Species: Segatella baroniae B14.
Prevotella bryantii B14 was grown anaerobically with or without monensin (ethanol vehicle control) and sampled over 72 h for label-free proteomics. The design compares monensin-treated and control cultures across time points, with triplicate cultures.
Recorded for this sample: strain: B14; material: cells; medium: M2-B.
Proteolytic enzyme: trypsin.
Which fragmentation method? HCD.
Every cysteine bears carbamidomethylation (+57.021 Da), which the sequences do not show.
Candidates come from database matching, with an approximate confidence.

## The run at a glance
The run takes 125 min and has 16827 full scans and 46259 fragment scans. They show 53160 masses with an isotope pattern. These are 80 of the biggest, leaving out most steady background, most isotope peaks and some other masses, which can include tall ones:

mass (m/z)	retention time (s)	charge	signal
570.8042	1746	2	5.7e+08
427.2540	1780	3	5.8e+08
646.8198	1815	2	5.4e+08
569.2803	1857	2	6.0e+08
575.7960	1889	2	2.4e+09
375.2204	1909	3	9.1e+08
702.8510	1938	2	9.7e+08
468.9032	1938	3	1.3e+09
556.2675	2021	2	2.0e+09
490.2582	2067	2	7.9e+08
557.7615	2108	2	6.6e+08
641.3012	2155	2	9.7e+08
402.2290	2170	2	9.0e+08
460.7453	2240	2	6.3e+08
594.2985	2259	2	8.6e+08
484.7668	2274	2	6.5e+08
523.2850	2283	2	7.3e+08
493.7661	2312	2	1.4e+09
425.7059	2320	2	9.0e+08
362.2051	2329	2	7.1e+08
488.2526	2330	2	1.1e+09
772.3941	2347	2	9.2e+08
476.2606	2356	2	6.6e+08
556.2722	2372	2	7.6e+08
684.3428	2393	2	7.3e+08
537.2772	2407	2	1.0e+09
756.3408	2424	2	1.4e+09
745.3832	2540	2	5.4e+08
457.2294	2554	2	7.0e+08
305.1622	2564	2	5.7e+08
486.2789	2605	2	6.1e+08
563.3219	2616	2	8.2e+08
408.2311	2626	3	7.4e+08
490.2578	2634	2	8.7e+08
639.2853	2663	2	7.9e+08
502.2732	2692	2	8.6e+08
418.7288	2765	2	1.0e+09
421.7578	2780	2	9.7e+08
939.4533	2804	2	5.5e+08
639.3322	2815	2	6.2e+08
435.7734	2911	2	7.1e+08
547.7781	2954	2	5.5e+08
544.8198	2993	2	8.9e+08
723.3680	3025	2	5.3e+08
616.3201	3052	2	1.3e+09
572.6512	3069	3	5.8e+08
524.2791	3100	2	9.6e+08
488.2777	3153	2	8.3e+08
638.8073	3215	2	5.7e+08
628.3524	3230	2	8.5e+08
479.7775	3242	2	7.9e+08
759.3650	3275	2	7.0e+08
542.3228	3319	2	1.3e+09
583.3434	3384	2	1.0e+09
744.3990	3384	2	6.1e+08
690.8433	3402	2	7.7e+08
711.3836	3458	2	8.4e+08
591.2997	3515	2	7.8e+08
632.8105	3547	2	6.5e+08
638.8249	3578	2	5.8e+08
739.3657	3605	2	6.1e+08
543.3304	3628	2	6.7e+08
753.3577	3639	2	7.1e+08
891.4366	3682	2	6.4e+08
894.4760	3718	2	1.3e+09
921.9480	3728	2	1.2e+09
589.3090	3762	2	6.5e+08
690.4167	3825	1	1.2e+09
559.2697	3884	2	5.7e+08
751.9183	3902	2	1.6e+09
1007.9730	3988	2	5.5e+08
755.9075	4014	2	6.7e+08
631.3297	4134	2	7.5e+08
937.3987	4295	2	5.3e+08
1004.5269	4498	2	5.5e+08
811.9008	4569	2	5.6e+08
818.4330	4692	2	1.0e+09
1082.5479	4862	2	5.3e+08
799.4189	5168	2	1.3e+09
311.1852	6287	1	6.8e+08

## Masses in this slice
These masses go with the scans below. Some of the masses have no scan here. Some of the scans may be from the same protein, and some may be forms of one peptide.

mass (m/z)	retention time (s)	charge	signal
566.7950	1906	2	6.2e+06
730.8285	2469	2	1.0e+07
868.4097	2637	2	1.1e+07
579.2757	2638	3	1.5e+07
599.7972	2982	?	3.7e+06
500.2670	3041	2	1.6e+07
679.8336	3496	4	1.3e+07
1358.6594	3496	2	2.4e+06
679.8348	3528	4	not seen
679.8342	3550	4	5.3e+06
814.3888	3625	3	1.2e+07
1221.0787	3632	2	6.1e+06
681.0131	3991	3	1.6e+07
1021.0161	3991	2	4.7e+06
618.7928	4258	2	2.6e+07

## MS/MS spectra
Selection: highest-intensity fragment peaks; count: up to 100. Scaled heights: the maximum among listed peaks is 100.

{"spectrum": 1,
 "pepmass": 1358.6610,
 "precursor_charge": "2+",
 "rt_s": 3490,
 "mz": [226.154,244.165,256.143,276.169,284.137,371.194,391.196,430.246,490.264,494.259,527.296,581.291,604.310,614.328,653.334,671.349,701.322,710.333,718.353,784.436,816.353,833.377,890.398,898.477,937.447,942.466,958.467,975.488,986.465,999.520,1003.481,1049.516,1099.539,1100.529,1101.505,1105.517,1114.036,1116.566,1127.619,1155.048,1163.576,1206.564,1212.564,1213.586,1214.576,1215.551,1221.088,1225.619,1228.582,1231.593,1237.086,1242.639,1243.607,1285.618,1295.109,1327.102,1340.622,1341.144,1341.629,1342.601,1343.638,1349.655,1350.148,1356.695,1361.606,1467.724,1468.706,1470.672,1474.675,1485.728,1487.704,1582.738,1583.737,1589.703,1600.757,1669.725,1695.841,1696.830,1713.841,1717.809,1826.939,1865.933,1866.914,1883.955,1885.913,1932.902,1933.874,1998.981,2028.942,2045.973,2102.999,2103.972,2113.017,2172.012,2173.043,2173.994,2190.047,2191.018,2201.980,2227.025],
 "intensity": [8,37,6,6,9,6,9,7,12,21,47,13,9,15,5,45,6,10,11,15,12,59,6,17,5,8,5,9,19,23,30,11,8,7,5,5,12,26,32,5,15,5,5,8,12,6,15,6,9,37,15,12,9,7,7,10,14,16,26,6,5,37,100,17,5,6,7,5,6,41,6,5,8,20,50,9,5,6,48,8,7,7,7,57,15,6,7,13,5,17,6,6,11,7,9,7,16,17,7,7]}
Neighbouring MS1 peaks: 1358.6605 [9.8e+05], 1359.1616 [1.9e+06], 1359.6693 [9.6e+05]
Fragment matches: 244.165 [y2 +PK]; 430.246 [y3 +W]; 527.296 [y4 +P]; 614.328 [y5 +S]; 671.349 [y6 +G]; 784.436 [y7 +I]; 898.477 [y8 +N]; 999.520 [y9 +T]; 1127.619 [y10 +K]; 1242.639 [y11 +D]; 1356.695 [y12 +N]; 1485.728 [y13 +E]; 1600.757 [y14 +D]; 1713.841 [y15 +I]; 1826.939 [y16 +I]; 1883.955 [y17 +G]; 942.466 [y17(2+)]; 1998.981 [y18 +D]; 2113.017 [y19 +N]; 2227.025 [y20 +N]; 1114.036 [y20(2+)]; 1163.576 [y21(2+) +V]; 1221.088 [y22(2+) +D]; 276.169 [b2 +FK]; 391.196 [b3 +D]; 490.264 [b4 +V]; 604.310 [b5 +N]; 718.353 [b6 +N]; 833.377 [b7 +D]; 890.398 [b8 +G]; 1003.481 [b9 +I]; 1116.566 [b10 +I]; 1231.593 [b11 +D]; 1474.675 [b13 +EN]; 1589.703 [b14 +D]; 1717.809 [b15 +K]; 1932.902 [b17 +TN]; 2045.973 [b18 +I]; 2102.999 [b19 +G]; 2190.047 [b20 +S]; 1237.086 [b22(2+) +PW]; 1285.618 [b23(2+) +P]; 226.154 [y2-18]; 653.334 [y6-18]; 1225.619 [y11-17]; 1467.724 [y13-18]; 1468.706 [y13-17]; 1582.738 [y14-18]; 1583.737 [y14-17]; 1695.841 [y15-18]; 1696.830 [y15-17]; 1865.933 [y17-18]; 1866.914 [y17-17]; 1105.517 [y20-17(2+)]; 1155.048 [y21-17(2+)]; 1212.564 [y22-17(2+)]; 701.322 [b6-17]; 816.353 [b7-17]; 986.465 [b9-17]; 1099.539 [b10-17]; 1213.586 [b11-18]; 1214.576 [b11-17]; 2028.942 [b18-17]; 2172.012 [b20-18]; 1228.582 [b22-17(2+)]; 975.488 [a9]; 1349.655 [prec-18(2+)]; 1350.148 [prec-17(2+)]; 256.143 [int. PW-28]; 284.137 [int. PW]
Proposed sequence: FKDVNNDGIIDENDKTNIGSPWPK (prob. 99%)

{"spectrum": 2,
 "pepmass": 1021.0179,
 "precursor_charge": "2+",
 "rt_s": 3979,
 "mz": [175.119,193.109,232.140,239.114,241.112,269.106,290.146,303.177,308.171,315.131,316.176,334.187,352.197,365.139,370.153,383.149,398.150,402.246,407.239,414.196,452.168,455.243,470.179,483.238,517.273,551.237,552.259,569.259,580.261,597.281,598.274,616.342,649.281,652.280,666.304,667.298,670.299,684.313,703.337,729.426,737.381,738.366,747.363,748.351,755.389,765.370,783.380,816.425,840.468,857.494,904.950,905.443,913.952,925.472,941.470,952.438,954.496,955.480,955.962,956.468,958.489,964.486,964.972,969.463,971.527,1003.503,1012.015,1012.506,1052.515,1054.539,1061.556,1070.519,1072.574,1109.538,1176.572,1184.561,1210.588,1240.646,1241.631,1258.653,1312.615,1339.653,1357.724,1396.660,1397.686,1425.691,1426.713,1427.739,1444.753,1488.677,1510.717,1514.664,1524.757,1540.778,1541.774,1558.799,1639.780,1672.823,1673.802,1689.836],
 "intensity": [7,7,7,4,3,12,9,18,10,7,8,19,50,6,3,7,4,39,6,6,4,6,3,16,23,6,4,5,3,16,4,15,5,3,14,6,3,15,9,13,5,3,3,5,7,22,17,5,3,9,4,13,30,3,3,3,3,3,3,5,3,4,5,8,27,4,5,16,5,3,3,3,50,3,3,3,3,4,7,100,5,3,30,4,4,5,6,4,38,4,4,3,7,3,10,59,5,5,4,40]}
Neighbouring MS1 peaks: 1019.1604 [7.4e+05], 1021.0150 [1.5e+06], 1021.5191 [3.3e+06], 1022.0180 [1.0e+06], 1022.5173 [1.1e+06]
Fragment matches: 175.119 [y1 +R]; 232.140 [y2 +G]; 303.177 [y3 +A]; 402.246 [y4 +V]; 517.273 [y5 +D]; 616.342 [y6 +V]; 729.426 [y7 +L]; 971.527 [y9 +NQ]; 1072.574 [y10 +T]; 1258.653 [y11 +W]; 1357.724 [y12 +V]; 1444.753 [y13 +S]; 1558.799 [y14 +N]; 1689.836 [y15 +M]; 913.952 [y16(2+) +H]; 352.197 [b3 +LTH]; 483.238 [b4 +M]; 597.281 [b5 +N]; 684.313 [b6 +S]; 783.380 [b7 +V]; 969.463 [b8 +W]; 1184.561 [b10 +TN]; 1312.615 [b11 +Q]; 1425.691 [b12 +L]; 1524.757 [b13 +V]; 1639.780 [b14 +D]; 905.443 [b16(2+) +VA]; 954.496 [y9-17]; 1240.646 [y11-18]; 1241.631 [y11-17]; 1427.739 [y13-17]; 1540.778 [y14-18]; 1541.774 [y14-17]; 1672.823 [y15-17]; 904.950 [y16-18(2+)]; 955.962 [y17-17(2+)]; 334.187 [b3-18]; 580.261 [b5-17]; 666.304 [b6-18]; 765.370 [b7-18]; 952.438 [b8-17]; 455.243 [a4]; 755.389 [a7]; 941.470 [a8]; 1012.015 [prec-18(2+)]; 1012.506 [prec-17(2+)]; 239.114 [int. TH]; 241.112 [int. HM-28]; 269.106 [int. HM]; 370.153 [int. THM]; 383.149 [int. HMN]; 470.179 [int. HMNS]; 956.468 [y17-17(2+) iso1]
Proposed sequence: LTHMNSVWTNQLVDVAGR (prob. 99%)

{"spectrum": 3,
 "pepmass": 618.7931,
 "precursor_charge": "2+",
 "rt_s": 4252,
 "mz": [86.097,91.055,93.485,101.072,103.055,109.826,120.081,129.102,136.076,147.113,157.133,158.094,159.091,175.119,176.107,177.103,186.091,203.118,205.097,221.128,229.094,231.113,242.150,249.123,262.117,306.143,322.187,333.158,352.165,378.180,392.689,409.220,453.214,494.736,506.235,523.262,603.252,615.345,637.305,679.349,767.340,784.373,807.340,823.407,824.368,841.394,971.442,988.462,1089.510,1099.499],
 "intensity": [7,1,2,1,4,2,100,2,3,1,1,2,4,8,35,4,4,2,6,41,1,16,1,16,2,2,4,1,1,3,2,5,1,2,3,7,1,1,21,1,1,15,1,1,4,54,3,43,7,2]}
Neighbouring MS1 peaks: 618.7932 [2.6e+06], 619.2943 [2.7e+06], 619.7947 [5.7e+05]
Fragment matches: 175.119 [y1 +R]; 322.187 [y2 +F]; 409.220 [y3 +S]; 523.262 [y4 +N]; 637.305 [y5 +N]; 784.373 [y6 +F]; 392.689 [y6(2+)]; 841.394 [y7 +G]; 988.462 [y8 +F]; 494.736 [y8(2+)]; 1089.510 [y9 +T]; 249.123 [b2 +FT]; 453.214 [b4 +FG]; 158.094 [y1-17]; 506.235 [y4-17]; 767.340 [y6-17]; 824.368 [y7-17]; 971.442 [y8-17]; 231.113 [b2-18]; 378.180 [b3-18]; 221.128 [a2]; 177.103 [int. FG-28]; 205.097 [int. FG]; 229.094 [int. NN]; 262.117 [int. FN]; 306.143 [int. TFG]; 352.165 [int. FGF]; 120.081 [imm F]
Proposed sequence: FTFGFNNSFR (prob. 99%)

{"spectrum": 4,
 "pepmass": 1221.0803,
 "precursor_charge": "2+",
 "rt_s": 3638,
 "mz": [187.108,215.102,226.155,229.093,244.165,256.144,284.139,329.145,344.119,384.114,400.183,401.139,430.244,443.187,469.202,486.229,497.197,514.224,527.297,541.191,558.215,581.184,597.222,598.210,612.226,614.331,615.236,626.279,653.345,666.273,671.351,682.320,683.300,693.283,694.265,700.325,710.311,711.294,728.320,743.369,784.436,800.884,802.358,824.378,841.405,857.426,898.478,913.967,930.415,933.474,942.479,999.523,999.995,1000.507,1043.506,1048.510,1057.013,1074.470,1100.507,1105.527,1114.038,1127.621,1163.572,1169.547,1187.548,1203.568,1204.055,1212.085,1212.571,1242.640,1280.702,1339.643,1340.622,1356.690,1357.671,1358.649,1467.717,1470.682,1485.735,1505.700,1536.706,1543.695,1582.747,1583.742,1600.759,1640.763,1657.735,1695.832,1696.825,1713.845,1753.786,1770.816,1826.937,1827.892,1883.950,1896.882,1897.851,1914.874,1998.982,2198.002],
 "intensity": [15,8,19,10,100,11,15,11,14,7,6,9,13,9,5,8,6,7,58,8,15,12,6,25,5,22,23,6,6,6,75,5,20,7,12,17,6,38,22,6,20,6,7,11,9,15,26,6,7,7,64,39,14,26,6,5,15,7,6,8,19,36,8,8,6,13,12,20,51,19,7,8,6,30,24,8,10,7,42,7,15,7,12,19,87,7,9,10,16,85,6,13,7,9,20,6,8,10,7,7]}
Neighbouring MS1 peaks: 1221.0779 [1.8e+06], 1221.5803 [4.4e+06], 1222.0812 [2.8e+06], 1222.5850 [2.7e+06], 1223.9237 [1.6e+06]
Relative to scan 1, this peptide measures about 275.16 Da lighter. Recurring here: scan 1's y14, y15, y16, y17, y17(2+), y18, y20(2+) and y21(2+). Moved by the same mass: scan 1's b4 to 215.102 (b2 here), b5 to 329.145 (b3 here), b6 to 443.187 (b4 here), b7 to 558.215 (b5 here), b8 to 615.236 (b6 here).
Fragment matches: 244.165 [y2 +PK]; 430.244 [y3 +W]; 527.297 [y4 +P]; 614.331 [y5 +S]; 671.351 [y6 +G]; 784.436 [y7 +I]; 898.478 [y8 +N]; 999.523 [y9 +T]; 1127.621 [y10 +K]; 1242.640 [y11 +D]; 1356.690 [y12 +N]; 1485.735 [y13 +E]; 743.369 [y13(2+)]; 1600.759 [y14 +D]; 800.884 [y14(2+)]; 1713.845 [y15 +I]; 857.426 [y15(2+)]; 1826.937 [y16 +I]; 913.967 [y16(2+)]; 1883.950 [y17 +G]; 942.479 [y17(2+)]; 1998.982 [y18 +D]; 999.995 [y18(2+)]; 1057.013 [y19(2+) +N]; 1114.038 [y20(2+) +N]; 1163.572 [y21(2+) +V]; 215.102 [b2 +DV]; 329.145 [b3 +N]; 443.187 [b4 +N]; 558.215 [b5 +D]; 615.236 [b6 +G]; 728.320 [b7 +I]; 841.405 [b8 +I]; 1543.695 [b14]; 1657.735 [b15 +N]; 1770.816 [b16 +I]; 1914.874 [b18 +GS]; 2198.002 [b20 +PW]; 226.155 [y2-18]; 653.345 [y6-18]; 1467.717 [y13-18]; 1582.747 [y14-18]; 1583.742 [y14-17]; 1695.832 [y15-18]; 1696.825 [y15-17]; 933.474 [y17-18(2+)]; 1105.527 [y20-17(2+)]; 541.191 [b5-17]; 597.222 [b6-18]; 598.210 [b6-17]; 710.311 [b7-18]; 711.294 [b7-17]; 824.378 [b8-17]; 1753.786 [b16-17]; 1897.851 [b18-17]; 187.108 [a2]; 700.325 [a7]; 1212.085 [prec-18(2+)]; 1212.571 [prec-17(2+)]; 229.093 [int. NN]; 256.144 [int. PW-28]; 284.139 [int. PW]; 344.119 [int. NND]; 400.183 [int. NDGI]; 401.139 [int. NNDG]
Proposed sequence: DVNNDGIIDENDKTNIGSPWPK (prob. 99%)

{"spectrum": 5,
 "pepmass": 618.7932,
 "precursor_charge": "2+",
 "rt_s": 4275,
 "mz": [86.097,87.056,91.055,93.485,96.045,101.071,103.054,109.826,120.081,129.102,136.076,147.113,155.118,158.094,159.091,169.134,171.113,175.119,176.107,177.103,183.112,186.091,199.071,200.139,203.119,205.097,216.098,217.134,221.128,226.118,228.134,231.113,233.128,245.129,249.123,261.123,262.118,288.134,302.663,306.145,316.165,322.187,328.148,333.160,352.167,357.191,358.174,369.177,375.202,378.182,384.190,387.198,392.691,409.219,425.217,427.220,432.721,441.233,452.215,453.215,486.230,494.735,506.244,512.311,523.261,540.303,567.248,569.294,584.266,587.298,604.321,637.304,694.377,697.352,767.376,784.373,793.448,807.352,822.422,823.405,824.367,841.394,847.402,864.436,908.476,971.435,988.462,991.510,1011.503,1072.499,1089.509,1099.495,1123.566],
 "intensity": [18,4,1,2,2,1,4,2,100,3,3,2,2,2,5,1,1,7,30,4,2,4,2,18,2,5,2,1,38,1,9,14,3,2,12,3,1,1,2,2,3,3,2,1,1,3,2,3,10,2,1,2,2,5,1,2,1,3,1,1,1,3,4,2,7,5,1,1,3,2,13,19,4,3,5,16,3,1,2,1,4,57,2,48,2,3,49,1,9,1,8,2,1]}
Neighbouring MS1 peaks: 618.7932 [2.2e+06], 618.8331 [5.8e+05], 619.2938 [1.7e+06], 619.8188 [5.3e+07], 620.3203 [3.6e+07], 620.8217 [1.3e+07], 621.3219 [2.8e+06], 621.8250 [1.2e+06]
The same precursor as scan 3 and at about the same time. Shared peaks include that scan's y4, y5, y6, y6(2+), y7, y8, y8(2+) and y9.
Fragment matches: 175.119 [y1 +R]; 322.187 [y2 +F]; 409.219 [y3 +S]; 523.261 [y4 +N]; 637.304 [y5 +N]; 784.373 [y6 +F]; 392.691 [y6(2+)]; 841.394 [y7 +G]; 988.462 [y8 +F]; 494.735 [y8(2+)]; 1089.509 [y9 +T]; 249.123 [b2 +FT]; 453.215 [b4 +FG]; 158.094 [y1-17]; 824.367 [y7-17]; 971.435 [y8-17]; 231.113 [b2-18]; 378.182 [b3-18]; 221.128 [a2]; 425.217 [a4]; 177.103 [int. FG-28]; 205.097 [int. FG]; 262.118 [int. FN]; 288.134 [int. TFG-18]; 306.145 [int. TFG]; 352.167 [int. FGF]; 87.056 [imm N]; 120.081 [imm F]
Proposed sequence: FTFGFNNSFR (prob. 99%)

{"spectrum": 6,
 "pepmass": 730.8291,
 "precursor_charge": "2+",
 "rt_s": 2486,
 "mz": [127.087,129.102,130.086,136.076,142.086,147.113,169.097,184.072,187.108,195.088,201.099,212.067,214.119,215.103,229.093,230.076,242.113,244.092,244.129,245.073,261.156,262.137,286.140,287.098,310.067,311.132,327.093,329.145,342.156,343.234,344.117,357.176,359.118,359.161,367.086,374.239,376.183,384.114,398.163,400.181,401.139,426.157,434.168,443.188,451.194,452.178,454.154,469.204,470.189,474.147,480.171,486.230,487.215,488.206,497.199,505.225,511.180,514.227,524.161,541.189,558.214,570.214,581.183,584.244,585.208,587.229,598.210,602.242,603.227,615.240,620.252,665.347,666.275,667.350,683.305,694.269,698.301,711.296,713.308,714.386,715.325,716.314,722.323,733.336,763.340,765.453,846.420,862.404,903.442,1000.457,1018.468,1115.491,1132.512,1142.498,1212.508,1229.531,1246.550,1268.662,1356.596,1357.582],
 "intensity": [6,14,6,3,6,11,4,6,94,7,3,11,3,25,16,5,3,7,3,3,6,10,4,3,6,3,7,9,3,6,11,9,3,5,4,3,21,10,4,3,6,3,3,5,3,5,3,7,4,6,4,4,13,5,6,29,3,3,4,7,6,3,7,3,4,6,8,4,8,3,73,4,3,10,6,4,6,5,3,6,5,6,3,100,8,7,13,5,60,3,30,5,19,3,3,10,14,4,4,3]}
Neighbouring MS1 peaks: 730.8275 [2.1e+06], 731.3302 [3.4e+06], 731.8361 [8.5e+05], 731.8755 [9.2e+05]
Relative to scan 4, the neutral mass is about 980.50 Da lighter. Shared peaks include that scan's b2, b3, b4, b5 and b6. Moved by the same mass: that scan's y11 to 262.137 (y2 here), y12 to 376.183 (y3 here), y13 to 505.225 (y4 here), y14 to 620.252 (y5 here), y15 to 733.336 (y6 here).
Fragment matches: 147.113 [y1 +K]; 262.137 [y2 +D]; 376.183 [y3 +N]; 505.225 [y4 +E]; 620.252 [y5 +D]; 733.336 [y6 +I]; 846.420 [y7 +I]; 903.442 [y8 +G]; 1018.468 [y9 +D]; 1132.512 [y10 +N]; 1246.550 [y11 +N]; 215.103 [b2 +DV]; 329.145 [b3 +N]; 443.188 [b4 +N]; 558.214 [b5 +D]; 615.240 [b6 +G]; 129.102 [y1-18]; 130.086 [y1-17]; 244.129 [y2-18]; 487.215 [y4-18]; 602.242 [y5-18]; 603.227 [y5-17]; 715.325 [y6-18]; 716.314 [y6-17]; 1000.457 [y9-18]; 1115.491 [y10-17]; 1229.531 [y11-17]; 311.132 [b3-18]; 541.189 [b5-17]; 598.210 [b6-17]; 711.296 [b7-17]; 187.108 [a2]; 201.099 [int. NN-28]; 214.119 [int. VN]; 229.093 [int. NN]; 230.076 [int. ND]; 244.092 [int. EN]; 286.140 [int. DGI]; 287.098 [int. NDG]; 344.117 [int. NND]; 359.118 [int. DEN]; 400.181 [int. NDGI]; 401.139 [int. NNDG]; 474.147 [int. DEND]
Proposed sequence: DVNNDGIIDENDK (prob. 99%)

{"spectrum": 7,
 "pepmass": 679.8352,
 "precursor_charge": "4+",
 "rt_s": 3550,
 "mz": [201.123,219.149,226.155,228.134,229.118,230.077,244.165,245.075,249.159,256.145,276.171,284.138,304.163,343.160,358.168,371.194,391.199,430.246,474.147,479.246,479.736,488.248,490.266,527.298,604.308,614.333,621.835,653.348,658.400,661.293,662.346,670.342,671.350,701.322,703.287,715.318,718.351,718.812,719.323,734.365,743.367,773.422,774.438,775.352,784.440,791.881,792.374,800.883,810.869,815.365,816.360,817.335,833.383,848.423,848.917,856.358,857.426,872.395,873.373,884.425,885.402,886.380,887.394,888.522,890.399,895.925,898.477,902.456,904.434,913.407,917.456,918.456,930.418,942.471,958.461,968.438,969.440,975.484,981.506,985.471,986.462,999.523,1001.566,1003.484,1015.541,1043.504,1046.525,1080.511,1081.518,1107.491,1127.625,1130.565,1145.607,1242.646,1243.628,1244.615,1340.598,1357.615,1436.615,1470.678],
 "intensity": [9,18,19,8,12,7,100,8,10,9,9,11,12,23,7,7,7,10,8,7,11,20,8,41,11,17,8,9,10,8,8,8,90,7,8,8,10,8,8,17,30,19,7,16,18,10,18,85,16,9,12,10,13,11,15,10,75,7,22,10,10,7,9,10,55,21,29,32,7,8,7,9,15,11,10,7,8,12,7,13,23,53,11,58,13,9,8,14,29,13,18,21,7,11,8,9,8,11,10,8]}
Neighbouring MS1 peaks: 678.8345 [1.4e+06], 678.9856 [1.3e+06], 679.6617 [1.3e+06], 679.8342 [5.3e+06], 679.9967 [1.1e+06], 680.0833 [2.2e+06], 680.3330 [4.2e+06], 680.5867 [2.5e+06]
The same neutral mass as scan 1, at another charge. Recurring here: that scan's y5, y6, y7, y8, y9, y10, y11 and y17(2+).
Fragment matches: 244.165 [y2 +PK]; 430.246 [y3 +W]; 527.298 [y4 +P]; 614.333 [y5 +S]; 671.350 [y6 +G]; 784.440 [y7 +I]; 898.477 [y8 +N]; 999.523 [y9 +T]; 1127.625 [y10 +K]; 1242.646 [y11 +D]; 743.367 [y13(2+) +EN]; 800.883 [y14(2+) +D]; 857.426 [y15(2+) +I]; 942.471 [y17(2+) +GI]; 276.171 [b2 +FK]; 391.199 [b3 +D]; 490.266 [b4 +V]; 604.308 [b5 +N]; 718.351 [b6 +N]; 833.383 [b7 +D]; 890.399 [b8 +G]; 1003.484 [b9 +I]; 226.155 [y2-18]; 981.506 [y9-18]; 734.365 [y13-18(2+)]; 791.881 [y14-18(2+)]; 792.374 [y14-17(2+)]; 848.423 [y15-18(2+)]; 848.917 [y15-17(2+)]; 701.322 [b6-17]; 815.365 [b7-18]; 872.395 [b8-18]; 873.373 [b8-17]; 985.471 [b9-18]; 986.462 [b9-17]; 975.484 [a9]; 201.123 [int. ID-28]; 229.118 [int. ID]; 230.077 [int. ND]; 245.075 [int. DE]; 256.145 [int. PW-28]; 284.138 [int. PW]; 474.147 [int. DEND]
Proposed sequence: FKDVNNDGIIDENDKTNIGSPWPK (prob. 99%)
Probable co-eluting peptide: LNDLEDALQQAK [z=2] - 228.134 [b2]; 343.160 [b3]; 902.456 [y8]; 1015.541 [y9]; 1130.565 [y10]; 1244.615 [y11]

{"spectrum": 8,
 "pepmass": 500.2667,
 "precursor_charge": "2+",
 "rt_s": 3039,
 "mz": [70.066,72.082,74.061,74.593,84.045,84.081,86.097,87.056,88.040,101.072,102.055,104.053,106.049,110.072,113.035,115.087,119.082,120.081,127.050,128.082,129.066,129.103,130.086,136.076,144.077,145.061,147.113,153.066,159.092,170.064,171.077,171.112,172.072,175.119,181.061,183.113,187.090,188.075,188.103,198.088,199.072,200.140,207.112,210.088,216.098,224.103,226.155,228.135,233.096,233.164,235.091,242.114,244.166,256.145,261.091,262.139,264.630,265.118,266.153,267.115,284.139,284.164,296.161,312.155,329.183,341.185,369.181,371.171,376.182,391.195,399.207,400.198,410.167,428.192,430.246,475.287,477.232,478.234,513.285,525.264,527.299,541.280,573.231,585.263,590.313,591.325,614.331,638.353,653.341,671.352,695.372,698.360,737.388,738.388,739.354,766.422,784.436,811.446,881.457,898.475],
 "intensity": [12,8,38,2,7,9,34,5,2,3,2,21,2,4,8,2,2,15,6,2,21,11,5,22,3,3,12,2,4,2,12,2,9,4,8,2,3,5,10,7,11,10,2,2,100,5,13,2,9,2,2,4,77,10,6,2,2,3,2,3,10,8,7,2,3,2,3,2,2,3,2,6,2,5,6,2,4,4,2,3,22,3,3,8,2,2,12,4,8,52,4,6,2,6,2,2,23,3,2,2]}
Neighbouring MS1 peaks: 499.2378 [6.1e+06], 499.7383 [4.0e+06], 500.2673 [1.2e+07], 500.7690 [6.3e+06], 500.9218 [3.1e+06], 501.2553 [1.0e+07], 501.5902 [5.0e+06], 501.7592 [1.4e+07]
Compared with scan 4, this peptide measures about 1441.63 Da lighter. Shared peaks include that scan's y2, y3, y4, y5, y6, y7 and y8. Shifted by that mass: that scan's b16 to 329.183 (b3 here).
Fragment matches: 147.113 [y1 +K]; 244.166 [y2 +P]; 430.246 [y3 +W]; 527.299 [y4 +P]; 614.331 [y5 +S]; 671.352 [y6 +G]; 784.436 [y7 +I]; 898.475 [y8 +N]; 216.098 [b2 +TN]; 329.183 [b3 +I]; 129.103 [y1-18]; 130.086 [y1-17]; 226.155 [y2-18]; 653.341 [y6-18]; 766.422 [y7-18]; 881.457 [y8-17]; 198.088 [b2-18]; 199.072 [b2-17]; 312.155 [b3-17]; 369.181 [b4-17]; 74.061 [a1]; 188.103 [a2]; 127.050 [int. GS-18]; 145.061 [int. GS]; 171.112 [int. IG]; 200.140 [int. NI-28]; 224.103 [int. GSP-18]; 228.135 [int. NI]; 242.114 [int. GSP]; 256.145 [int. PW-28]; 284.139 [int. PW]; 371.171 [int. SPW]; 428.192 [int. GSPW]; 70.066 [imm P]; 84.081 [imm K-17]; 86.097 [imm L/I]; 87.056 [imm N]; 159.092 [imm W]
Proposed sequence: TNIGSPWPK (prob. 99%)
Probable co-eluting peptide: MEFLTNDK [z=2] - 261.091 [b2]; 262.139 [y2]; 376.182 [y3]; 477.232 [y4]; 590.313 [y5]; 737.388 [y6]

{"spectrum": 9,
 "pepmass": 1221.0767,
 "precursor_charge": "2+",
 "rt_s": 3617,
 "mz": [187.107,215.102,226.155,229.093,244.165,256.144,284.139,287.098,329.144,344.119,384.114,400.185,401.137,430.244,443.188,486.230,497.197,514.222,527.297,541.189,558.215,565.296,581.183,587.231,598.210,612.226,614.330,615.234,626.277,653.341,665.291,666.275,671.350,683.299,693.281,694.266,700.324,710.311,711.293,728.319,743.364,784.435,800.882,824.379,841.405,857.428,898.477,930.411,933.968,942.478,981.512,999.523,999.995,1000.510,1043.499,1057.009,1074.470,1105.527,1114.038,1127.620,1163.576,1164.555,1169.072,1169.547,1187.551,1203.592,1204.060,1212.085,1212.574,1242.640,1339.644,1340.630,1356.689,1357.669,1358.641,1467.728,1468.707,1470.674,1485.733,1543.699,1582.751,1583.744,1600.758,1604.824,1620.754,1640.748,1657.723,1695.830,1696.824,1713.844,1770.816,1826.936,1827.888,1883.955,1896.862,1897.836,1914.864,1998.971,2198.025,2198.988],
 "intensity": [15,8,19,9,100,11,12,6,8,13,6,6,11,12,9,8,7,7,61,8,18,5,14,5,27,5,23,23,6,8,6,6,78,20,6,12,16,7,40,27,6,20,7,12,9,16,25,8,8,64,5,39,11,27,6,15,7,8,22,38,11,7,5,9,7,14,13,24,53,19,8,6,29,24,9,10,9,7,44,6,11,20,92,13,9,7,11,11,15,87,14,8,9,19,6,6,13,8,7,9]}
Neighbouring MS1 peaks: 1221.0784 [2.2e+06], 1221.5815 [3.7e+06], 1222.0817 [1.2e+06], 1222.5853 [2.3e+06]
The same precursor as scan 4 and at about the same time. Shared peaks include scan 4's y16, y17, y17(2+), y18, y18(2+), y19(2+), y20(2+) and y21(2+).
Fragment matches: 244.165 [y2 +PK]; 430.244 [y3 +W]; 527.297 [y4 +P]; 614.330 [y5 +S]; 671.350 [y6 +G]; 784.435 [y7 +I]; 898.477 [y8 +N]; 999.523 [y9 +T]; 1127.620 [y10 +K]; 1242.640 [y11 +D]; 1356.689 [y12 +N]; 1485.733 [y13 +E]; 743.364 [y13(2+)]; 1600.758 [y14 +D]; 800.882 [y14(2+)]; 1713.844 [y15 +I]; 857.428 [y15(2+)]; 1826.936 [y16 +I]; 1883.955 [y17 +G]; 942.478 [y17(2+)]; 1998.971 [y18 +D]; 999.995 [y18(2+)]; 1057.009 [y19(2+) +N]; 1114.038 [y20(2+) +N]; 1163.576 [y21(2+) +V]; 215.102 [b2 +DV]; 329.144 [b3 +N]; 443.188 [b4 +N]; 558.215 [b5 +D]; 615.234 [b6 +G]; 728.319 [b7 +I]; 841.405 [b8 +I]; 1543.699 [b14]; 1657.723 [b15 +N]; 1770.816 [b16 +I]; 1914.864 [b18 +GS]; 226.155 [y2-18]; 653.341 [y6-18]; 981.512 [y9-18]; 1467.728 [y13-18]; 1468.707 [y13-17]; 1582.751 [y14-18]; 1583.744 [y14-17]; 1695.830 [y15-18]; 1696.824 [y15-17]; 933.968 [y17-17(2+)]; 1105.527 [y20-17(2+)]; 541.189 [b5-17]; 598.210 [b6-17]; 710.311 [b7-18]; 711.293 [b7-17]; 824.379 [b8-17]; 1896.862 [b18-18]; 1897.836 [b18-17]; 187.107 [a2]; 700.324 [a7]; 1212.085 [prec-18(2+)]; 1212.574 [prec-17(2+)]; 229.093 [int. NN]; 256.144 [int. PW-28]; 284.139 [int. PW]; 287.098 [int. NDG]; 344.119 [int. NND]; 400.185 [int. NDGI]
Proposed sequence: DVNNDGIIDENDKTNIGSPWPK (prob. 99%)

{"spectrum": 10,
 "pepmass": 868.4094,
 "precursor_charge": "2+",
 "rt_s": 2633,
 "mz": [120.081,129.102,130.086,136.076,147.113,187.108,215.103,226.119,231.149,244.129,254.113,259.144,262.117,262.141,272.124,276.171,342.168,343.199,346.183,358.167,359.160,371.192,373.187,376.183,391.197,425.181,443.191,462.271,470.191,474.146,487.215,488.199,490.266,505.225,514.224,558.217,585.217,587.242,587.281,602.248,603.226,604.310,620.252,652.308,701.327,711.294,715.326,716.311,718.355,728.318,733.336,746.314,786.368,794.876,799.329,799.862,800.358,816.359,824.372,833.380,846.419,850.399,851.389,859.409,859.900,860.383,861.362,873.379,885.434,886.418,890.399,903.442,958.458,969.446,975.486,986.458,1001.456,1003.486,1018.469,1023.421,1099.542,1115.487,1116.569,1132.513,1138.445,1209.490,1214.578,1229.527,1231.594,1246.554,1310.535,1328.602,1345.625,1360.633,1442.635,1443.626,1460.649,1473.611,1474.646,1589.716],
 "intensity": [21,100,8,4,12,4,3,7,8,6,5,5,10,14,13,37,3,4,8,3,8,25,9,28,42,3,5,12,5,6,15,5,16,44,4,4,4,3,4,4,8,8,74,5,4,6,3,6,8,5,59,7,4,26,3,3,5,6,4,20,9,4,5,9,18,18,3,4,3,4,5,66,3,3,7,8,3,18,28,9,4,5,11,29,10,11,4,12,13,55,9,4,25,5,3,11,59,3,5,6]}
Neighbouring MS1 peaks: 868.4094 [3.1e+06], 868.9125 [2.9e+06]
Relative to scan 6, this peptide measures about 275.16 Da heavier. Recurring here: that scan's y4, y5, y6, y7, y8, y9, y10 and y11. Shifted by that mass: that scan's b2 to 490.266 (b4 here), b3 to 604.310 (b5 here), b4 to 718.355 (b6 here), b5 to 833.380 (b7 here), b6 to 890.399 (b8 here).
Fragment matches: 147.113 [y1 +K]; 262.141 [y2 +D]; 376.183 [y3 +N]; 505.225 [y4 +E]; 620.252 [y5 +D]; 733.336 [y6 +I]; 846.419 [y7 +I]; 903.442 [y8 +G]; 1018.469 [y9 +D]; 1132.513 [y10 +N]; 1246.554 [y11 +N]; 1345.625 [y12 +V]; 1460.649 [y13 +D]; 794.876 [y14(2+) +K]; 276.171 [b2 +FK]; 391.197 [b3 +D]; 490.266 [b4 +V]; 604.310 [b5 +N]; 718.355 [b6 +N]; 833.380 [b7 +D]; 890.399 [b8 +G]; 1003.486 [b9 +I]; 1116.569 [b10 +I]; 1231.594 [b11 +D]; 1360.633 [b12 +E]; 1589.716 [b14 +ND]; 129.102 [y1-18]; 130.086 [y1-17]; 244.129 [y2-18]; 359.160 [y3-17]; 487.215 [y4-18]; 488.199 [y4-17]; 602.248 [y5-18]; 603.226 [y5-17]; 715.326 [y6-18]; 716.311 [y6-17]; 885.434 [y8-18]; 886.418 [y8-17]; 1115.487 [y10-17]; 1229.527 [y11-17]; 1328.602 [y12-17]; 1442.635 [y13-18]; 1443.626 [y13-17]; 786.368 [y14-17(2+)]; 259.144 [b2-17]; 373.187 [b3-18]; 587.281 [b5-17]; 701.327 [b6-17]; 816.359 [b7-17]; 873.379 [b8-17]; 986.458 [b9-17]; 1099.542 [b10-17]; 1214.578 [b11-17]; 462.271 [a4]; 975.486 [a9]; 859.409 [prec-18(2+)]; 859.900 [prec-17(2+)]; 187.108 [int. DV-28]; 215.103 [int. DV]; 343.199 [int. KDV]; 443.191 [int. DVNN]; 474.146 [int. DEND]; 120.081 [imm F]
Proposed sequence: FKDVNNDGIIDENDK (prob. 99%)

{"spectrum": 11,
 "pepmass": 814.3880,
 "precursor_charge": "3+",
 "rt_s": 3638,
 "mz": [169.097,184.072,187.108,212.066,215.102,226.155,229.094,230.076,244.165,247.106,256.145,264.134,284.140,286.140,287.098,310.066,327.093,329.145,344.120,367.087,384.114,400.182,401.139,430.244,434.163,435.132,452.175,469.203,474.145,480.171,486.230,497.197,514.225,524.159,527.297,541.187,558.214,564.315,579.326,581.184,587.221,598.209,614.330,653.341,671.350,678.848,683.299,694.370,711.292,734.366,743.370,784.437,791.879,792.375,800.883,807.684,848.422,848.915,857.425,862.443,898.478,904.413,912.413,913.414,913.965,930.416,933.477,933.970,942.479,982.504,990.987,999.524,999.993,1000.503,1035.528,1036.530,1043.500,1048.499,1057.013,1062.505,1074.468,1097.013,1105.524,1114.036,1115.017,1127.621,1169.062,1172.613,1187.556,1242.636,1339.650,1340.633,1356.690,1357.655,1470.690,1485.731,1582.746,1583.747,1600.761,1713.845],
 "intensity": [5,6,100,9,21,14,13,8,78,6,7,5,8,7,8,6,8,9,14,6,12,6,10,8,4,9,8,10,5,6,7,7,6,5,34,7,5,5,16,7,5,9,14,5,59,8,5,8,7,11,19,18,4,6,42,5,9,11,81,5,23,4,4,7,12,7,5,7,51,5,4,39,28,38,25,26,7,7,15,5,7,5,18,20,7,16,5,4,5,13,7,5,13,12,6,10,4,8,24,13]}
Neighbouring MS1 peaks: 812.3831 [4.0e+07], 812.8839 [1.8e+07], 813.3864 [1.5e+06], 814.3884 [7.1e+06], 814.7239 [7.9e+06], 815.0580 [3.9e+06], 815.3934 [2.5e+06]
The same neutral mass as scan 9, at another charge and at about the same time. The peaks in common include that scan's y14, y14(2+), y15, y15(2+), y17(2+), y18(2+), y19(2+) and y20(2+).
Fragment matches: 244.165 [y2 +PK]; 430.244 [y3 +W]; 527.297 [y4 +P]; 614.330 [y5 +S]; 671.350 [y6 +G]; 784.437 [y7 +I]; 898.478 [y8 +N]; 999.524 [y9 +T]; 1127.621 [y10 +K]; 564.315 [y10(2+)]; 1242.636 [y11 +D]; 1356.690 [y12 +N]; 678.848 [y12(2+)]; 1485.731 [y13 +E]; 743.370 [y13(2+)]; 1600.761 [y14 +D]; 800.883 [y14(2+)]; 1713.845 [y15 +I]; 857.425 [y15(2+)]; 913.965 [y16(2+) +I]; 942.479 [y17(2+) +G]; 999.993 [y18(2+) +D]; 1057.013 [y19(2+) +N]; 1114.036 [y20(2+) +N]; 215.102 [b2 +DV]; 329.145 [b3 +N]; 558.214 [b5 +ND]; 226.155 [y2-18]; 653.341 [y6-18]; 982.504 [y9-17]; 734.366 [y13-18(2+)]; 1582.746 [y14-18]; 791.879 [y14-18(2+)]; 792.375 [y14-17(2+)]; 848.422 [y15-18(2+)]; 848.915 [y15-17(2+)]; 933.477 [y17-18(2+)]; 933.970 [y17-17(2+)]; 990.987 [y18-18(2+)]; 1048.499 [y19-17(2+)]; 1105.524 [y20-17(2+)]; 541.187 [b5-17]; 598.209 [b6-17]; 711.292 [b7-17]; 187.108 [a2]; 229.094 [int. NN]; 230.076 [int. ND]; 256.145 [int. PW-28]; 284.140 [int. PW]; 286.140 [int. DGI]; 287.098 [int. NDG]; 344.120 [int. NND]; 400.182 [int. NDGI]; 401.139 [int. NNDG]; 474.145 [int. DEND]; 1000.503 [y18(2+) iso1]; 1583.747 [y14-18 iso1]
Proposed sequence: DVNNDGIIDENDKTNIGSPWPK (prob. 99%)

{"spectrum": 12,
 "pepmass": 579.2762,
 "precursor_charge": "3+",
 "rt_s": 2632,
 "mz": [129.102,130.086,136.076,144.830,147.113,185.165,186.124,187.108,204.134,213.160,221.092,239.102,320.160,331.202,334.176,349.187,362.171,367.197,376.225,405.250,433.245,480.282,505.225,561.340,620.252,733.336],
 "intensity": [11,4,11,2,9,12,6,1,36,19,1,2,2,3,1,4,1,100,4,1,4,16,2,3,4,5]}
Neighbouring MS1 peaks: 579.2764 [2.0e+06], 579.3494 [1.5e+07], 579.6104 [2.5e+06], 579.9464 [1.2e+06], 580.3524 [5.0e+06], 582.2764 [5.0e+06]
Same neutral mass as scan 10, in a different charge state and at about the same time. Shared peaks include scan 10's y1, y4, y5 and y6.
Fragment matches: 147.113 [y1 +K]; 505.225 [y4 +END]; 620.252 [y5 +D]; 733.336 [y6 +I]; 129.102 [y1-18]; 130.086 [y1-17]
Proposed sequence: FKDVNNDGIIDENDK (prob. 90%)

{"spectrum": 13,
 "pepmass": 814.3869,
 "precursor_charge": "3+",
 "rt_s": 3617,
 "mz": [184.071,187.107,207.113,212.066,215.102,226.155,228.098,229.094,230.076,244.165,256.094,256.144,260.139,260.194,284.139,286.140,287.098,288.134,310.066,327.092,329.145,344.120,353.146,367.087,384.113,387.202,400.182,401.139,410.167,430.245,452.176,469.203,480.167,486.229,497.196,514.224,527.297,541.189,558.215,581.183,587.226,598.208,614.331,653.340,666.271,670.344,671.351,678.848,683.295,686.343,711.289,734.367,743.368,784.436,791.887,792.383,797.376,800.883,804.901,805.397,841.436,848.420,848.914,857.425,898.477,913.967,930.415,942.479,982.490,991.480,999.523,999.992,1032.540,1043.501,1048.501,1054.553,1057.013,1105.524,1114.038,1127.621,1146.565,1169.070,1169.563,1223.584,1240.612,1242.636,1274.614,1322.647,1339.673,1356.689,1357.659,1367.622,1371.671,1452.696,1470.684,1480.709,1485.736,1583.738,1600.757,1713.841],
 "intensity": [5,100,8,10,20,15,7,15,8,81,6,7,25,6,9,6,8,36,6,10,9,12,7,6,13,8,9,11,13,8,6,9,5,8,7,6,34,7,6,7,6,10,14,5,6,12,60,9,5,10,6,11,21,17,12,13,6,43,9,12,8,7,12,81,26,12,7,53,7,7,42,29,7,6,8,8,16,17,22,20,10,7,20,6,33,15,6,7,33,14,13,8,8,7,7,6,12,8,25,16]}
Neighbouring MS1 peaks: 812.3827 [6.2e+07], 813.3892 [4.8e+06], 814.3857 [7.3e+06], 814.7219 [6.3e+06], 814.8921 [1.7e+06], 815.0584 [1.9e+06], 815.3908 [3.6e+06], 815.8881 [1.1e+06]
The same neutral mass as scan 9, in a different charge state and at about the same time. Recurring here: scan 9's y14, y14(2+), y15, y15(2+), y17(2+), y18(2+), y19(2+) and y20(2+).
Fragment matches: 244.165 [y2 +PK]; 430.245 [y3 +W]; 527.297 [y4 +P]; 614.331 [y5 +S]; 671.351 [y6 +G]; 784.436 [y7 +I]; 898.477 [y8 +N]; 999.523 [y9 +T]; 1127.621 [y10 +K]; 1242.636 [y11 +D]; 1356.689 [y12 +N]; 678.848 [y12(2+)]; 1485.736 [y13 +E]; 743.368 [y13(2+)]; 1600.757 [y14 +D]; 800.883 [y14(2+)]; 1713.841 [y15 +I]; 857.425 [y15(2+)]; 913.967 [y16(2+) +I]; 942.479 [y17(2+) +G]; 999.992 [y18(2+) +D]; 1057.013 [y19(2+) +N]; 1114.038 [y20(2+) +N]; 215.102 [b2 +DV]; 329.145 [b3 +N]; 558.215 [b5 +ND]; 226.155 [y2-18]; 207.113 [y3-17(2+)]; 653.340 [y6-18]; 982.490 [y9-17]; 1339.673 [y12-17]; 734.367 [y13-18(2+)]; 1583.738 [y14-17]; 848.420 [y15-18(2+)]; 848.914 [y15-17(2+)]; 991.480 [y18-17(2+)]; 1048.501 [y19-17(2+)]; 1105.524 [y20-17(2+)]; 541.189 [b5-17]; 598.208 [b6-17]; 711.289 [b7-17]; 187.107 [a2]; 229.094 [int. NN]; 230.076 [int. ND]; 256.144 [int. PW-28]; 284.139 [int. PW]; 286.140 [int. DGI]; 287.098 [int. NDG]; 344.120 [int. NND]; 400.182 [int. NDGI]; 401.139 [int. NNDG]
Proposed sequence: DVNNDGIIDENDKTNIGSPWPK (prob. 99%)

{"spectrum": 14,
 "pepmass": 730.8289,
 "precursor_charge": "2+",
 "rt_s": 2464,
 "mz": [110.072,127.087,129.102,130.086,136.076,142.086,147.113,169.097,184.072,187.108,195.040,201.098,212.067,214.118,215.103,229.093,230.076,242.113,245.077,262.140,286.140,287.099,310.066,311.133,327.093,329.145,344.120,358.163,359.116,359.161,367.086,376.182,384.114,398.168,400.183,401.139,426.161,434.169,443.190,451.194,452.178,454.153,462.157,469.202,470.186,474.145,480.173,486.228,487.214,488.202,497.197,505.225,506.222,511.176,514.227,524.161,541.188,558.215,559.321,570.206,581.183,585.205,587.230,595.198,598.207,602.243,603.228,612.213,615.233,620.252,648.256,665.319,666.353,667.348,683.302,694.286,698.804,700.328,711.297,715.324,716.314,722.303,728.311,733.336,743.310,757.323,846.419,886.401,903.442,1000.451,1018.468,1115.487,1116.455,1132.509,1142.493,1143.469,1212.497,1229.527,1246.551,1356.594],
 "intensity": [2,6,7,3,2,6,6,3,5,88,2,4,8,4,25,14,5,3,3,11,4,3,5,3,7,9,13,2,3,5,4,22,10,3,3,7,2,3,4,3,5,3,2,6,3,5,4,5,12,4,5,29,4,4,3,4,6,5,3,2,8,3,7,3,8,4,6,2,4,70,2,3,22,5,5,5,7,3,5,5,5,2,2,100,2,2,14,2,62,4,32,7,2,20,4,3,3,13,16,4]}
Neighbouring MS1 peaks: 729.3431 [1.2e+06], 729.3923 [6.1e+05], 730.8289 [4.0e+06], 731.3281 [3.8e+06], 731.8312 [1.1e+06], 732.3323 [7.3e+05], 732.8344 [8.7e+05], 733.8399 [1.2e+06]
The same precursor as scan 6 and at about the same time. The peaks in common include scan 6's y4, y5, y6, y7, y8, y9, y10 and y11.
Fragment matches: 147.113 [y1 +K]; 262.140 [y2 +D]; 376.182 [y3 +N]; 505.225 [y4 +E]; 620.252 [y5 +D]; 733.336 [y6 +I]; 846.419 [y7 +I]; 903.442 [y8 +G]; 1018.468 [y9 +D]; 1132.509 [y10 +N]; 1246.551 [y11 +N]; 215.103 [b2 +DV]; 329.145 [b3 +N]; 443.190 [b4 +N]; 558.215 [b5 +D]; 615.233 [b6 +G]; 129.102 [y1-18]; 130.086 [y1-17]; 487.214 [y4-18]; 488.202 [y4-17]; 602.243 [y5-18]; 603.228 [y5-17]; 715.324 [y6-18]; 716.314 [y6-17]; 358.163 [y6-18(2+)]; 1000.451 [y9-18]; 1115.487 [y10-17]; 1229.527 [y11-17]; 311.133 [b3-18]; 426.161 [b4-17]; 541.188 [b5-17]; 598.207 [b6-17]; 711.297 [b7-17]; 187.108 [a2]; 201.098 [int. NN-28]; 214.118 [int. VN]; 229.093 [int. NN]; 230.076 [int. ND]; 245.077 [int. DE]; 286.140 [int. DGI]; 287.099 [int. NDG]; 344.120 [int. NND]; 400.183 [int. NDGI]; 401.139 [int. NNDG]; 474.145 [int. DEND]
Proposed sequence: DVNNDGIIDENDK (prob. 99%)

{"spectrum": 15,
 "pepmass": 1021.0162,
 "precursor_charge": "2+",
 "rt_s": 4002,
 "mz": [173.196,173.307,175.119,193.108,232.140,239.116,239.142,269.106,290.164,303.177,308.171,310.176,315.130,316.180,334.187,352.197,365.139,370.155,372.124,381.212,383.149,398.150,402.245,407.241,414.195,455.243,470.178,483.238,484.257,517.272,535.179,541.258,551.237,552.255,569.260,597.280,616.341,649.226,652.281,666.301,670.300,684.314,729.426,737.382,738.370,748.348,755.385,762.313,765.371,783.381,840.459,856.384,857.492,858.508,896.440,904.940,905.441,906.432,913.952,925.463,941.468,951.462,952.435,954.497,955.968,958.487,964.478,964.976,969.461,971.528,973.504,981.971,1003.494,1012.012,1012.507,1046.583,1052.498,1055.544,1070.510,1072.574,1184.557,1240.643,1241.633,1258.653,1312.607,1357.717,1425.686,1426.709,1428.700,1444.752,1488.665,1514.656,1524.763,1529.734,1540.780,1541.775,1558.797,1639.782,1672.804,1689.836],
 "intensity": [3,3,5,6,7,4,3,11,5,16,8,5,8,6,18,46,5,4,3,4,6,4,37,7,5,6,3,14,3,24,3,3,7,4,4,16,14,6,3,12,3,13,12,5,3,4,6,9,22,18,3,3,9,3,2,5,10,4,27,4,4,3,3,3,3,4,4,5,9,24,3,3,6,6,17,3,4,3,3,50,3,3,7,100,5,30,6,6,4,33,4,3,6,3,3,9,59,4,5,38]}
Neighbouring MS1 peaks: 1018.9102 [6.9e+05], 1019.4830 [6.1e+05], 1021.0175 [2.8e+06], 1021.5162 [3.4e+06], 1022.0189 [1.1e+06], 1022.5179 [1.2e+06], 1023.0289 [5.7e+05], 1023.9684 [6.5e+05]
Same precursor as scan 2 and at about the same time. Shared peaks include scan 2's y9, y10, y11, y12, y13, y14, y15 and y16(2+).
Fragment matches: 175.119 [y1 +R]; 232.140 [y2 +G]; 303.177 [y3 +A]; 402.245 [y4 +V]; 517.272 [y5 +D]; 616.341 [y6 +V]; 729.426 [y7 +L]; 971.528 [y9 +NQ]; 1072.574 [y10 +T]; 1258.653 [y11 +W]; 1357.717 [y12 +V]; 1444.752 [y13 +S]; 1558.797 [y14 +N]; 1689.836 [y15 +M]; 913.952 [y16(2+) +H]; 964.478 [y17(2+) +T]; 352.197 [b3 +LTH]; 483.238 [b4 +M]; 597.280 [b5 +N]; 684.314 [b6 +S]; 783.381 [b7 +V]; 969.461 [b8 +W]; 1070.510 [b9 +T]; 1184.557 [b10 +N]; 1312.607 [b11 +Q]; 1425.686 [b12 +L]; 1524.763 [b13 +V]; 1639.782 [b14 +D]; 840.459 [y8-17]; 954.497 [y9-17]; 1055.544 [y10-17]; 1240.643 [y11-18]; 1241.633 [y11-17]; 1540.780 [y14-18]; 1541.775 [y14-17]; 1672.804 [y15-17]; 904.940 [y16-18(2+)]; 955.968 [y17-17(2+)]; 334.187 [b3-18]; 666.301 [b6-18]; 765.371 [b7-18]; 952.435 [b8-17]; 1052.498 [b9-18]; 896.440 [b16-18(2+)]; 455.243 [a4]; 755.385 [a7]; 941.468 [a8]; 1012.012 [prec-18(2+)]; 1012.507 [prec-17(2+)]; 239.116 [int. TH]; 269.106 [int. HM]; 370.155 [int. THM]; 383.149 [int. HMN]; 470.178 [int. HMNS]; 964.976 [y17(2+) iso1]
Proposed sequence: LTHMNSVWTNQLVDVAGR (prob. 99%)

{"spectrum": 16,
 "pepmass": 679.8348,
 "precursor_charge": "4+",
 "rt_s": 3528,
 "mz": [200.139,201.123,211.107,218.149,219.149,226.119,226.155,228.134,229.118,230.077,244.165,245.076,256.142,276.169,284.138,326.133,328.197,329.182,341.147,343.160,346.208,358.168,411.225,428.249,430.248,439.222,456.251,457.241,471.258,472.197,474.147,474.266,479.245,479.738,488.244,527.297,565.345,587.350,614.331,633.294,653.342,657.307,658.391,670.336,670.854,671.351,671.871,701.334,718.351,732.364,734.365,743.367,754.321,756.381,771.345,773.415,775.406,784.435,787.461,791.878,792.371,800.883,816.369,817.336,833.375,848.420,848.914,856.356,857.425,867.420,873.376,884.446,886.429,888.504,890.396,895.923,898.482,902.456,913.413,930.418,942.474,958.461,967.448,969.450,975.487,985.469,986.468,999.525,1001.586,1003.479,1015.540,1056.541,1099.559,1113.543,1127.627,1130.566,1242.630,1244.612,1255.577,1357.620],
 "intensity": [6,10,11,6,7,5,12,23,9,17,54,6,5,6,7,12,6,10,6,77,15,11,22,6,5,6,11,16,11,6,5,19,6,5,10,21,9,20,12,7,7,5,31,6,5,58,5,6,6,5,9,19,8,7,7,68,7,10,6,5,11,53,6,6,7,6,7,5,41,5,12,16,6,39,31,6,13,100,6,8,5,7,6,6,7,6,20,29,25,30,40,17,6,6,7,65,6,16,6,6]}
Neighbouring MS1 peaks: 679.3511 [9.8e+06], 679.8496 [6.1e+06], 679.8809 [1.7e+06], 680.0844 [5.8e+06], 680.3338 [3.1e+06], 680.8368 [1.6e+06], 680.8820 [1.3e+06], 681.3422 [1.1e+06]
The same precursor as scan 7 and at about the same time. Shared peaks include scan 7's y8, y9, y10, y11, y13(2+), y14(2+), y15(2+) and y17(2+).
Fragment matches: 244.165 [y2 +PK]; 430.248 [y3 +W]; 527.297 [y4 +P]; 614.331 [y5 +S]; 671.351 [y6 +G]; 784.435 [y7 +I]; 898.482 [y8 +N]; 999.525 [y9 +T]; 1127.627 [y10 +K]; 1242.630 [y11 +D]; 743.367 [y13(2+) +EN]; 800.883 [y14(2+) +D]; 857.425 [y15(2+) +I]; 942.474 [y17(2+) +GI]; 276.169 [b2 +FK]; 718.351 [b6]; 833.375 [b7 +D]; 890.396 [b8 +G]; 1003.479 [b9 +I]; 226.155 [y2-18]; 653.342 [y6-18]; 670.336 [y12-17(2+)]; 734.365 [y13-18(2+)]; 791.878 [y14-18(2+)]; 792.371 [y14-17(2+)]; 848.420 [y15-18(2+)]; 848.914 [y15-17(2+)]; 701.334 [b6-17]; 873.376 [b8-17]; 985.469 [b9-18]; 986.468 [b9-17]; 1099.559 [b10-17]; 975.487 [a9]; 329.182 [int. TNI]; 457.241 [int. KDVN]; 474.147 [int. DEND]
Proposed sequence: FKDVNNDGIIDENDKTNIGSPWPK (prob. 99%)
Probable co-eluting peptide: LNDLEDALQQAK [z=2] - 218.149 [y2]; 228.134 [b2]; 343.160 [b3]; 346.208 [y3]; 474.266 [y4]; 587.350 [y5]; 658.391 [y6]; 773.415 [y7]; 902.456 [y8]; 1015.540 [y9]; 1130.566 [y10]; 1244.612 [y11]

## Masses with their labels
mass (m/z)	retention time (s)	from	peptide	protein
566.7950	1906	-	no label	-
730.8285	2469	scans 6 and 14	DVNNDGIIDENDK	TonB-dependent receptor, plug (D8DY14)
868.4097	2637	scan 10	FKDVNNDGIIDENDK	TonB-dependent receptor, plug (D8DY14)
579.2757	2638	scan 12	FKDVNNDGIIDENDK	TonB-dependent receptor, plug (D8DY14)
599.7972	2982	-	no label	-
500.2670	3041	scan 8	TNIGSPWPK	TonB-dependent receptor, plug (D8DY14)
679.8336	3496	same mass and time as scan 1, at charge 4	FKDVNNDGIIDENDKTNIGSPWPK	TonB-dependent receptor, plug (D8DY14)
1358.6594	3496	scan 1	FKDVNNDGIIDENDKTNIGSPWPK	TonB-dependent receptor, plug (D8DY14)
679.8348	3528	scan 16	FKDVNNDGIIDENDKTNIGSPWPK	TonB-dependent receptor, plug (D8DY14)
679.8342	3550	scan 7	FKDVNNDGIIDENDKTNIGSPWPK	TonB-dependent receptor, plug (D8DY14)
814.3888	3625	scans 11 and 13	DVNNDGIIDENDKTNIGSPWPK	TonB-dependent receptor, plug (D8DY14)
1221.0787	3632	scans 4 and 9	DVNNDGIIDENDKTNIGSPWPK	TonB-dependent receptor, plug (D8DY14)
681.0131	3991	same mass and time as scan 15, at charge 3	LTHMNSVWTNQLVDVAGR	TonB-dependent receptor, plug (D8DY14)
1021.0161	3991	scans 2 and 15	LTHMNSVWTNQLVDVAGR	TonB-dependent receptor, plug (D8DY14)
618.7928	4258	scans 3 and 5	FTFGFNNSFR	TonB-dependent receptor, plug (D8DY14)

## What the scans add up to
- Scans 1, 2, 3, 4, 5, 6, 7, 8, 9, 10, 11, 12, 13, 14, 15 and 16: 7 peptides of TonB-dependent receptor, plug (PBR_0363, D8DY14, Segatella baroniae). These scans cover residues 876-909 and 935-952 of its 1084 residues.